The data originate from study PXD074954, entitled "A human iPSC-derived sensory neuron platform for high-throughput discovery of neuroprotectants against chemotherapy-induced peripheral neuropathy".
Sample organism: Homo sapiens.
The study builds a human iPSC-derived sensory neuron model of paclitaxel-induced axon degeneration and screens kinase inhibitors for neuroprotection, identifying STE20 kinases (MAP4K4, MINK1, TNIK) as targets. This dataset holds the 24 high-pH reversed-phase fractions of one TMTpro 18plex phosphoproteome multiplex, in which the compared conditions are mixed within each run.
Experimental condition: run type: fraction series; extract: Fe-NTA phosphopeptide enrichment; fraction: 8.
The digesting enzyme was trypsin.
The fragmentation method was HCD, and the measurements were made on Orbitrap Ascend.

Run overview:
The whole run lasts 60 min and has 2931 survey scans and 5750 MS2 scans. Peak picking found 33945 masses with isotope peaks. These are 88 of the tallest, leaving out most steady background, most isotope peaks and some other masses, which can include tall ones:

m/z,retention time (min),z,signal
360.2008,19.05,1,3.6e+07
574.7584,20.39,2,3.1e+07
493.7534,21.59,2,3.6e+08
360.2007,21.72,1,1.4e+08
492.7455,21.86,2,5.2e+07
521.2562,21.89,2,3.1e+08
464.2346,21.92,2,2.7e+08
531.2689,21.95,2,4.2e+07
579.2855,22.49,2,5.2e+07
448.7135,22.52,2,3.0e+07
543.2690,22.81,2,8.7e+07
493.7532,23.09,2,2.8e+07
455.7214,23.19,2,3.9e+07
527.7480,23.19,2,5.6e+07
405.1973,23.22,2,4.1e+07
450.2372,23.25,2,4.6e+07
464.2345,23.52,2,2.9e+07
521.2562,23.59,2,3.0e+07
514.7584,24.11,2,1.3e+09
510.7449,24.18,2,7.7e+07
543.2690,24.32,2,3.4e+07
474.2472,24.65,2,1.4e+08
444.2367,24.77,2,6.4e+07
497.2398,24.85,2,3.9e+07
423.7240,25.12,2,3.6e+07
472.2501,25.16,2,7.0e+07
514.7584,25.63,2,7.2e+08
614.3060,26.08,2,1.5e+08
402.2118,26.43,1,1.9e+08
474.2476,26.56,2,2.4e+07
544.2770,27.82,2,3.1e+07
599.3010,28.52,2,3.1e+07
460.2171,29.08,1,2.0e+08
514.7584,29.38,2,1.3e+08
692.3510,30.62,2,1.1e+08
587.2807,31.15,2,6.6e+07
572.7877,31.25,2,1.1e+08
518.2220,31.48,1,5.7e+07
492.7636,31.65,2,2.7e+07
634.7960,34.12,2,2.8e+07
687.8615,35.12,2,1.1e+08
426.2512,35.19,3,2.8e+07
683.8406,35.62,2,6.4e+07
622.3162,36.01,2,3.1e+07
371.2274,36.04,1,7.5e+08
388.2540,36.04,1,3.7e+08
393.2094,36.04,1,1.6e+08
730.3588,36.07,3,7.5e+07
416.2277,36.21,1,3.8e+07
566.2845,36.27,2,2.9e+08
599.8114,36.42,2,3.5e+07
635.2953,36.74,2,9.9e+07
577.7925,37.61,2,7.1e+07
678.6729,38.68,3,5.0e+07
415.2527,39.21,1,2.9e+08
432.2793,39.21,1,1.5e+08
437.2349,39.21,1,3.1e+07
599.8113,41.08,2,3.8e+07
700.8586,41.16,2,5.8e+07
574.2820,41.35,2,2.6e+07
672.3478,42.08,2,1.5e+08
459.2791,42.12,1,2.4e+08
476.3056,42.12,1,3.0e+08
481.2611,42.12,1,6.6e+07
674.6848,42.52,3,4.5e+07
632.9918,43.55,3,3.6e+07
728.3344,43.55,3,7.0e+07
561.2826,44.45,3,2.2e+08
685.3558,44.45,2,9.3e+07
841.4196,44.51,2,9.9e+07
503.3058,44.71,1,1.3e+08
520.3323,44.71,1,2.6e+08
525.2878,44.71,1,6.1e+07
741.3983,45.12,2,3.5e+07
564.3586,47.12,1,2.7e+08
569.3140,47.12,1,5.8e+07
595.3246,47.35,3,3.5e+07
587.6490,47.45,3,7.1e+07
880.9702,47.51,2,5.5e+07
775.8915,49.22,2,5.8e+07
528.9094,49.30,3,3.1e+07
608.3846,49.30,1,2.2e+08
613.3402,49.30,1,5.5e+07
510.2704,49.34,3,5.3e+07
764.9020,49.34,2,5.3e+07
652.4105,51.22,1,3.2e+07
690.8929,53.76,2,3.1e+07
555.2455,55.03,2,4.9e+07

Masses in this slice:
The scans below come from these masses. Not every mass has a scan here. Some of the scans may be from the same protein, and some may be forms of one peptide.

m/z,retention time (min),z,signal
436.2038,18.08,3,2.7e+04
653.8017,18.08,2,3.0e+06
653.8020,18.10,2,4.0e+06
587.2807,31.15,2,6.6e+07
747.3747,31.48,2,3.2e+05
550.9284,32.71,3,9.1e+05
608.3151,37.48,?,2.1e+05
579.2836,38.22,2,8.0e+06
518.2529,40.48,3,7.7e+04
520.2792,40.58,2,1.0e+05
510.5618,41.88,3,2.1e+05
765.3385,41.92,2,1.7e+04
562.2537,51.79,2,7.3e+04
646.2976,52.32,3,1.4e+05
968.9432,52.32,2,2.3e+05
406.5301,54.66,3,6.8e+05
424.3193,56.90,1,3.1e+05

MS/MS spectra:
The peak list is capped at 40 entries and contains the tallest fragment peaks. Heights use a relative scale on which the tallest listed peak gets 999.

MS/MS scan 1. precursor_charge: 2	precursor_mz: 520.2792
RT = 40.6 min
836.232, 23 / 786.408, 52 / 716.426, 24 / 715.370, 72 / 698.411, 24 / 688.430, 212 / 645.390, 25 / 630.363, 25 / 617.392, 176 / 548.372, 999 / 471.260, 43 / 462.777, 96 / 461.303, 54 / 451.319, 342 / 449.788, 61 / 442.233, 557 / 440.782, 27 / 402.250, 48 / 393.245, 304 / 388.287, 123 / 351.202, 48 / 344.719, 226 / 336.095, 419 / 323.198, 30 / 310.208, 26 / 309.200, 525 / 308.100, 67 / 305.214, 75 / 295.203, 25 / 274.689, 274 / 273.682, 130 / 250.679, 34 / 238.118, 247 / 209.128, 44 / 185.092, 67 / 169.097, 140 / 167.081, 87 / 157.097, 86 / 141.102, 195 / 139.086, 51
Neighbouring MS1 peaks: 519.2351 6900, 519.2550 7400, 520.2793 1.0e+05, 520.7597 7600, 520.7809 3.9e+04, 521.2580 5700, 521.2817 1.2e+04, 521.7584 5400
Rank 1: no confident match

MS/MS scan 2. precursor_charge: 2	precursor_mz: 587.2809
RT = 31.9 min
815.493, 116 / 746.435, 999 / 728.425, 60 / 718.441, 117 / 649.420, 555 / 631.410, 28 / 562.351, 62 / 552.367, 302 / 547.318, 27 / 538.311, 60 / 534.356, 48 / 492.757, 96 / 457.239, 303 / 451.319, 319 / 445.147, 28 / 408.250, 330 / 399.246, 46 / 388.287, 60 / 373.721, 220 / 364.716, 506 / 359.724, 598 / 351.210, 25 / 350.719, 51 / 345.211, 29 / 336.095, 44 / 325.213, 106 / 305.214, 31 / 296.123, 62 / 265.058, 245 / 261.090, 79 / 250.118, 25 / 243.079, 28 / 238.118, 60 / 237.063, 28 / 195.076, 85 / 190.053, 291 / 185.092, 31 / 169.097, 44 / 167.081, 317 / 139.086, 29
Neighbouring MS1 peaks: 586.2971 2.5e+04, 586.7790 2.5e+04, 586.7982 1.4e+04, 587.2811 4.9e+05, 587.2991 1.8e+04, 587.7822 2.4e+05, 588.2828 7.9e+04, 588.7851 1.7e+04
Rank 1: (ac)-M(ox)APS(ph)PTK(tmtpro)
Estimated probability: 99%
From: Isoform 2 of RNA-binding protein with serine-rich domain 1 (RNPS1, Q15287-2) (or a close relative)
Ion assignments: int(AP) = 169.097, b1 = 190.053, int(PS(ph)-CO) = 237.063, b2-H2O = 243.079, b2 = 261.090, int(PS(ph)) = 265.058, tag ion = 305.214, int(APS(ph)) = 336.095, y4-H3PO4^2 = 359.724, y5-H3PO4^2 = 408.250, y1 = 451.319, y5^2 = 457.239, y6^2 = 492.757, y2-H2O = 534.356, y2 = 552.367, y3-H2O = 631.410, y3 = 649.420, y4-H3PO4 = 718.441, y5-H3PO4 = 815.493

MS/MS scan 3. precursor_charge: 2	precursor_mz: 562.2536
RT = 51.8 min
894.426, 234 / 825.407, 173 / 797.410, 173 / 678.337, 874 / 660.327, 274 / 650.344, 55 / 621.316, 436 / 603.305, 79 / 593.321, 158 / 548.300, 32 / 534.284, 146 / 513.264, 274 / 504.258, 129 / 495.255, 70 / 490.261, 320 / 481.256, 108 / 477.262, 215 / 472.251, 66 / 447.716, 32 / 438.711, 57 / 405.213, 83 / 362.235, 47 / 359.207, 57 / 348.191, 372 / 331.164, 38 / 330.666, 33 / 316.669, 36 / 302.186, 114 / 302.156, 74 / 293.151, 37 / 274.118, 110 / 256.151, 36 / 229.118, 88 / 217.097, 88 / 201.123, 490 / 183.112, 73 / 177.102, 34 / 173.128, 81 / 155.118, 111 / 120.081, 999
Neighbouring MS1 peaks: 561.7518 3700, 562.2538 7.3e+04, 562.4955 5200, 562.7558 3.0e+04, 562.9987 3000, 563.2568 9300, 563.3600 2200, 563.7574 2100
Rank 1: (tmtpro)-GDGSGFS(ph)L
Estimated probability: 99%
From: Partitioning defective 6 homolog alpha (PARD6A, Q9NPB6)
Ion assignments: F immonium = 120.081, y2-H3PO4 = 201.123, y3-H3PO4 = 348.191, b1 = 362.235, y4-H3PO4 = 405.213, b2 = 477.262, p-H3PO4^2 = 513.264, b3 = 534.284, a4 = 593.321, b4-H2O = 603.305, b4 = 621.316, a5 = 650.344, b5-H2O = 660.327, b5 = 678.337, a6 = 797.410, b6 = 825.407, b7-H3PO4 = 894.426

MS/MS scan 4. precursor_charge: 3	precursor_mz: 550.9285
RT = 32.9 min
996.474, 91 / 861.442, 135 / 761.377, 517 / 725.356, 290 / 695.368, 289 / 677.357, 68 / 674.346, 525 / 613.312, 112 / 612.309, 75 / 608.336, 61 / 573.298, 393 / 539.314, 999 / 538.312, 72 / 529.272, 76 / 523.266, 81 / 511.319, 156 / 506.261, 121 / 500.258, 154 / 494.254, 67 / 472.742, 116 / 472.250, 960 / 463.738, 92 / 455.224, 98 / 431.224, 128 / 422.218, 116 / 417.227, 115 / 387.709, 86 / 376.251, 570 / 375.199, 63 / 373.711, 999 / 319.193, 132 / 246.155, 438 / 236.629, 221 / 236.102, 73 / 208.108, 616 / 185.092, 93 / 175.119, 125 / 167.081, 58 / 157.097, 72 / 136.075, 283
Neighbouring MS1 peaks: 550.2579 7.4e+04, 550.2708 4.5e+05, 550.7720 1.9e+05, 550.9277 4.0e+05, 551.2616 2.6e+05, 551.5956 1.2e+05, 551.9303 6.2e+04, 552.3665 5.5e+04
Rank 1: (tmtpro)-AYSS(ph)PSTTPEAR
Estimated probability: 60%
Alternative assignments: (tmtpro)-AYS(ph)SPSTTPEAR (confidence 35%)
Too few site-determining ions to place the modification firmly.
From: Protein Smaug homolog 1 (SAMD4A, Q9UPU9)
Ion assignments (top candidate): Y immonium = 136.075, int(PS-CO) = 157.097, int(PS-H2O) = 167.081, y1 = 175.119, int(PS) = 185.092, y4^2 = 236.629, y2 = 246.155, y3 = 375.199, b1 = 376.251, y4-NH3 = 455.224, y4 = 472.250, a2 = 511.319, b2 = 539.314, y5 = 573.298, b3-H2O = 608.336, y6 = 674.346, b4-H3PO4 = 695.368, y7 = 761.377

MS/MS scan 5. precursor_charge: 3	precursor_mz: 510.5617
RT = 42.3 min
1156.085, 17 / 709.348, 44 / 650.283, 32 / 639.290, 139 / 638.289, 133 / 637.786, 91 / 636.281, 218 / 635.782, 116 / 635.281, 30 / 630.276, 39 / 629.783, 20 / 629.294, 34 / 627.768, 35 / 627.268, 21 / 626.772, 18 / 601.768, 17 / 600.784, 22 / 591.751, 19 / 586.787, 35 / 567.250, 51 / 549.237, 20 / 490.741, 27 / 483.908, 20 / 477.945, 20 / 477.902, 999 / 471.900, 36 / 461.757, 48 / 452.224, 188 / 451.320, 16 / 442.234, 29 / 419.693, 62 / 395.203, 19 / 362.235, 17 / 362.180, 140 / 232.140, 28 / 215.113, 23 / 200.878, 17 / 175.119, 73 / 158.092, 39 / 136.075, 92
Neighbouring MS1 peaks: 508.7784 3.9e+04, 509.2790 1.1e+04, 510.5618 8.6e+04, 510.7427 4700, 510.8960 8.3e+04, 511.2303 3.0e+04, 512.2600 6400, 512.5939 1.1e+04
Rank 1: (tmtpro)-GYS(ph)DRDGYGR
Estimated probability: 99%
From: RNA-binding motif protein, X chromosome (RBMX, P38159)
Ion assignments: Y immonium = 136.075, y1-NH3 = 158.092, y1 = 175.119, y2-NH3 = 215.113, y2 = 232.140, y6^2 = 362.180, b1 = 362.235, y3 = 395.203, y7^2 = 419.693, y4 = 452.224, p-H3PO4^3 = 477.902, b6-H3PO4^2 = 490.741, y5-H2O = 549.237, y5 = 567.250, b8-H3PO4^2 = 600.784, b9-H3PO4^2 = 629.294, b4-H3PO4 = 709.348

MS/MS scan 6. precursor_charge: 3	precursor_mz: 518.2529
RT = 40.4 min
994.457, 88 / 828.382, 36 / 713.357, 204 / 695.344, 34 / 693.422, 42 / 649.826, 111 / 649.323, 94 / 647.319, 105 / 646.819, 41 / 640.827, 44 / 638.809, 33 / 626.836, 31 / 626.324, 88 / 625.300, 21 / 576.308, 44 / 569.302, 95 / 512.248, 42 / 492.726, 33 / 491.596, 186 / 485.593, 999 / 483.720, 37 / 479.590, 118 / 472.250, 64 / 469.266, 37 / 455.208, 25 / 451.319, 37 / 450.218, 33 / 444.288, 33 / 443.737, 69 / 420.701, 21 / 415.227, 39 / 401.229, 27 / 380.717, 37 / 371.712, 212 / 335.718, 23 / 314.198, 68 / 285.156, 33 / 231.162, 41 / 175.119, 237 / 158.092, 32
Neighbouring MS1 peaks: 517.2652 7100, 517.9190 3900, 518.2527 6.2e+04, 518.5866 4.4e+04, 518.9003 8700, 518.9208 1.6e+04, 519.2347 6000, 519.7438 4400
Rank 1: (tmtpro)-RPS(ph)DSGPPAER
Estimated probability: 99%
From: Rhotekin (RTKN, Q9BST9)
Ion assignments: y1-NH3 = 158.092, y1 = 175.119, b1^2 = 231.162, y5^2 = 285.156, b3-H3PO4^2 = 314.198, b4-H3PO4^2 = 371.712, b5-H3PO4^2 = 415.227, b4^2 = 420.701, b6-H3PO4^2 = 443.737, b5-H2O^2 = 455.208, y4 = 472.250, b6-H2O^2 = 483.720, p-H3PO4^3 = 485.593, b6^2 = 492.726, p-H2O^3 = 512.248, y5 = 569.302, b9-H3PO4^2 = 576.308, b9^2 = 625.300, y6 = 626.324, b10-H3PO4^2 = 640.827, y7-H2O = 695.344, y7 = 713.357, y8 = 828.382, y10-H3PO4 = 994.457

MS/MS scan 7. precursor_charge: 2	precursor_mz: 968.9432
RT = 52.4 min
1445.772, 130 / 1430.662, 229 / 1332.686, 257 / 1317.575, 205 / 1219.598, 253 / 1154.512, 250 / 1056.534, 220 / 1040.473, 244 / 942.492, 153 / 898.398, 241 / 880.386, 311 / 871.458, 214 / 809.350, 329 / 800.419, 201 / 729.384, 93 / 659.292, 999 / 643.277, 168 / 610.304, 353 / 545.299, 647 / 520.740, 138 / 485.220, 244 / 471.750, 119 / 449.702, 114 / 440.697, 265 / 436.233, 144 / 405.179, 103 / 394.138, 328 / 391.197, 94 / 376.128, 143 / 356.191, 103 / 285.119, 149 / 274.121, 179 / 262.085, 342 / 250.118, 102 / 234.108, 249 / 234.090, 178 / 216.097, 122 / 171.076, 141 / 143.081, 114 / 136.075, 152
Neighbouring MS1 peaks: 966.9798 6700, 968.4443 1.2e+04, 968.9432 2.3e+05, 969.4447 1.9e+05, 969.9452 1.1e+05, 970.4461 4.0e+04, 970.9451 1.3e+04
Rank 1: (tmtpro)-GGGS(ph)PSAAANYLLC(cam)TN
Estimated probability: 99%
From: Sestrin-3 (SESN3, P58005)
Ion assignments: Y immonium = 136.075, int(AA) = 143.081, y2-H2O = 216.097, int(C(cam)T-CO) = 234.090, y2 = 234.108, int(C(cam)T) = 262.085, int(LC(cam)) = 274.121, y3-H2O = 376.128, int(NYL) = 391.197, y3 = 394.138, b4-H3PO4 = 545.299, b4 = 643.277, b6-H3PO4 = 729.384, b7-H3PO4 = 800.419, b6-H2O = 809.350, b8-H3PO4 = 871.458, b7-H2O = 880.386, b7 = 898.398, b9-H3PO4 = 942.492, b9 = 1040.473, b10-H3PO4 = 1056.534, b10 = 1154.512, b11-H3PO4 = 1219.598, b11 = 1317.575, b12-H3PO4 = 1332.686, b12 = 1430.662, b13-H3PO4 = 1445.772

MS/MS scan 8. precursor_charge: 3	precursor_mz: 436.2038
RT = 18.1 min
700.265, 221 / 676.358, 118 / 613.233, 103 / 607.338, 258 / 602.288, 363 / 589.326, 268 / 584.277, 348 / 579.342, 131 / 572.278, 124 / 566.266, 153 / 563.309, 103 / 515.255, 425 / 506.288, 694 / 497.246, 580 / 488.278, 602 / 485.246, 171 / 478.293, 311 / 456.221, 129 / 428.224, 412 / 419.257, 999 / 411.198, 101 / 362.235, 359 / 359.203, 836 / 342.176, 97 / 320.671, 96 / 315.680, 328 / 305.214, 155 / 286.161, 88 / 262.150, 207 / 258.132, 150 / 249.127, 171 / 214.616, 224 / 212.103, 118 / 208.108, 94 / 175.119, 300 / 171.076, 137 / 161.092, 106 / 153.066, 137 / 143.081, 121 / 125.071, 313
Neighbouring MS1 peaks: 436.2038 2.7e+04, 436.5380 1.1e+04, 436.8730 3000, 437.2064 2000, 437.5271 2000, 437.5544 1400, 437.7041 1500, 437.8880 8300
Rank 1: (tmtpro)-GGSTSSS(ph)PSR
Estimated probability: 99%
From: Delta(14)-sterol reductase LBR (LBR, Q14739)
Ion assignments: y1 = 175.119, y4-H3PO4^2 = 214.616, y5-H3PO4^2 = 258.132, y2 = 262.150, tag ion = 305.214, y3-NH3 = 342.176, y3 = 359.203, b1 = 362.235, b2 = 419.257, y4-H3PO4 = 428.224, a3 = 478.293, b3-H2O = 488.278, b3 = 506.288, y5-H3PO4 = 515.255, a4 = 579.342, b4-H2O = 589.326, y6-H3PO4 = 602.288, b4 = 607.338, y5 = 613.233, b5-H2O = 676.358, y6 = 700.265

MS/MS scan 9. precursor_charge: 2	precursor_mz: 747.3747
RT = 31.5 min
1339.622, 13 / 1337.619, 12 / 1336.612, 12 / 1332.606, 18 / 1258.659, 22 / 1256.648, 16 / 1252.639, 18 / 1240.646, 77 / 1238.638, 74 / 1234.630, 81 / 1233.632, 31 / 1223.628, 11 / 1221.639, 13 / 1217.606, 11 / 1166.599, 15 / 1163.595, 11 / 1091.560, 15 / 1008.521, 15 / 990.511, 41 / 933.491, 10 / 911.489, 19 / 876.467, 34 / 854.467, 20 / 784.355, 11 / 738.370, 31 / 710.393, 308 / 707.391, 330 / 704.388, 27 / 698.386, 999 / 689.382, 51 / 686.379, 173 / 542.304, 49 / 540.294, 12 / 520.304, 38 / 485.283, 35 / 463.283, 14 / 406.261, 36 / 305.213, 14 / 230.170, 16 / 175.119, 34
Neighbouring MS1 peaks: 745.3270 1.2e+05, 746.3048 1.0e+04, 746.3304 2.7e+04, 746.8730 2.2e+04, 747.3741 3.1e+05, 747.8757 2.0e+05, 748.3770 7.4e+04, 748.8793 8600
Rank 1: (tmtpro)-TGGPS(ph)PAGPAAAR
Estimated probability: 99%
From: Iroquois-class homeodomain protein IRX-5 (IRX5, P78411)
Ion assignments: y1 = 175.119, tag ion = 305.213, b1 = 406.261, b2 = 463.283, y5 = 485.283, b3 = 520.304, y6 = 542.304, b5-H3PO4 = 686.379, p-H3PO4^2 = 698.386, y8 = 710.393, p-H2O^2 = 738.370, b5 = 784.355, b7-H3PO4 = 854.467, y10-H3PO4 = 876.467, b8-H3PO4 = 911.489, y11-H3PO4 = 933.491, y12-H3PO4 = 990.511

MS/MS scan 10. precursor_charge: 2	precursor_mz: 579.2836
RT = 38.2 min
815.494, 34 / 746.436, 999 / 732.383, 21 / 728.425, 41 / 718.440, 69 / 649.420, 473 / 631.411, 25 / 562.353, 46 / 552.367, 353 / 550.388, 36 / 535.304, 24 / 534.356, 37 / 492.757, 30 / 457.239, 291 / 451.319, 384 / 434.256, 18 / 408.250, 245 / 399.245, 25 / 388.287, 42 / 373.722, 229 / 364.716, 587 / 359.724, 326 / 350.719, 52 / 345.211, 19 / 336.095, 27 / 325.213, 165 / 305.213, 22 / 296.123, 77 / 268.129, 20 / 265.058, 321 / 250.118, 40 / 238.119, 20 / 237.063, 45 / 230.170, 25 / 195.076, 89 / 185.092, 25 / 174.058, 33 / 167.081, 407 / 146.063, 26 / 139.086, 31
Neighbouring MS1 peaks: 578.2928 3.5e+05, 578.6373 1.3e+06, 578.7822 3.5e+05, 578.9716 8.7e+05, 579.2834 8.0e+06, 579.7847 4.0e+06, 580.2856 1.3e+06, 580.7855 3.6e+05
Compared with scan 2, this peptide measures about 15.99 Da lighter. The peaks in common include scan 2's y1, y2, y3, y5^2 and y6^2. Shifted by that mass: scan 2's b1 to 174.058.
Rank 1: (ac)-MAPS(ph)PTK(tmtpro)
Estimated probability: 99%
From: Isoform 2 of RNA-binding protein with serine-rich domain 1 (RNPS1, Q15287-2) (or a close relative)
Ion assignments: a1 = 146.063, b1 = 174.058, int(PS(ph)-CO) = 237.063, int(PS(ph)) = 265.058, tag ion = 305.213, int(APS(ph)) = 336.095, y4-H3PO4^2 = 359.724, y5-H3PO4^2 = 408.250, y1 = 451.319, y5^2 = 457.239, y6^2 = 492.757, y2-H2O = 534.356, y2 = 552.367, y3-H2O = 631.411, y3 = 649.420, y4-H3PO4 = 718.440, y5-H3PO4 = 815.494

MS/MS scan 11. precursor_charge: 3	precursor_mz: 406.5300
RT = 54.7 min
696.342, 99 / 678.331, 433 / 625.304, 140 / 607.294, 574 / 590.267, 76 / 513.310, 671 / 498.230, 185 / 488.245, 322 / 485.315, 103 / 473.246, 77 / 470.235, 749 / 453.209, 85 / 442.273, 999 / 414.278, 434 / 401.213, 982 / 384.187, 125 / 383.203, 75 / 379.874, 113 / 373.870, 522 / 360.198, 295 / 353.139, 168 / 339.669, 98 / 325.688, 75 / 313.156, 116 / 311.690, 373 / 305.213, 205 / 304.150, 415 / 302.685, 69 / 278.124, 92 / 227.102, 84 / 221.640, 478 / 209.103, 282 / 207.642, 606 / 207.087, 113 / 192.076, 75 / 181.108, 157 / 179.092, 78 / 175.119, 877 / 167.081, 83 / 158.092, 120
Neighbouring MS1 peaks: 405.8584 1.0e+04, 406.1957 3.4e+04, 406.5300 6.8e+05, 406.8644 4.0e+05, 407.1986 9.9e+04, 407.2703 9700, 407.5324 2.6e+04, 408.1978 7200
Rank 1: (tmtpro)-HAHS(ph)PER
Estimated probability: 99%
From: VWFA and cache domain-containing protein 1 (CACHD1, Q5VU97)
Ion assignments: y1-NH3 = 158.092, y1 = 175.119, int(AH-CO) = 181.108, int(AH) = 209.103, b1^2 = 221.640, int(PE) = 227.102, y5-H3PO4^2 = 304.150, tag ion = 305.213, b3^2 = 325.688, y6-H3PO4^2 = 339.669, y5^2 = 353.139, b4-H3PO4^2 = 360.198, p-H3PO4^3 = 373.870, y3-H2O = 383.203, y3-NH3 = 384.187, y3 = 401.213, a1 = 414.278, b1 = 442.273, y4-H3PO4 = 470.235, b6-H3PO4^2 = 473.246, a2 = 485.315, b2 = 513.310, y5-H3PO4 = 607.294, y6-H3PO4 = 678.331

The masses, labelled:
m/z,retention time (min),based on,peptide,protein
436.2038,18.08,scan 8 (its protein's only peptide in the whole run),(tmtpro)-GGSTSSS(ph)PSR,LBR (rests on one peptide)
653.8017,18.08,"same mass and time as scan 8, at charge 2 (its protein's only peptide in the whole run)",(tmtpro)-GGSTSSS(ph)PSR,LBR (rests on one peptide)
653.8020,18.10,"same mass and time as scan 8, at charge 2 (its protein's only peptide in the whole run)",(tmtpro)-GGSTSSS(ph)PSR,LBR (rests on one peptide)
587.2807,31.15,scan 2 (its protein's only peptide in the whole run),(ac)-M(ox)APS(ph)PTK(tmtpro),RNPS1 (or a close relative) (rests on one peptide)
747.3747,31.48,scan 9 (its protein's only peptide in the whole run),(tmtpro)-TGGPS(ph)PAGPAAAR,IRX5 (rests on one peptide)
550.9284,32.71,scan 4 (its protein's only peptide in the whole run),(tmtpro)-AYSS(ph)PSTTPEAR (site uncertain),SAMD4A (rests on one peptide)
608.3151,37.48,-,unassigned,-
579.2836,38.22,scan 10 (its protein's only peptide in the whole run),(ac)-MAPS(ph)PTK(tmtpro),RNPS1 (or a close relative) (rests on one peptide)
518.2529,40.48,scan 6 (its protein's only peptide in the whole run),(tmtpro)-RPS(ph)DSGPPAER,RTKN (rests on one peptide)
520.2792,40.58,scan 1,unassigned,-
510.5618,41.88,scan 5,(tmtpro)-GYS(ph)DRDGYGR,RBMX
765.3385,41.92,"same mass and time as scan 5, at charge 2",(tmtpro)-GYS(ph)DRDGYGR,RBMX
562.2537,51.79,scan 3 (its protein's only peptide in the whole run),(tmtpro)-GDGSGFS(ph)L,PARD6A (rests on one peptide)
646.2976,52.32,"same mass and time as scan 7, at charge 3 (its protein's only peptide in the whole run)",(tmtpro)-GGGS(ph)PSAAANYLLC(cam)TN,SESN3 (rests on one peptide)
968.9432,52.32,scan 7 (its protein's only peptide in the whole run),(tmtpro)-GGGS(ph)PSAAANYLLC(cam)TN,SESN3 (rests on one peptide)
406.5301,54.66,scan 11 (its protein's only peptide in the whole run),(tmtpro)-HAHS(ph)PER,CACHD1 (rests on one peptide)
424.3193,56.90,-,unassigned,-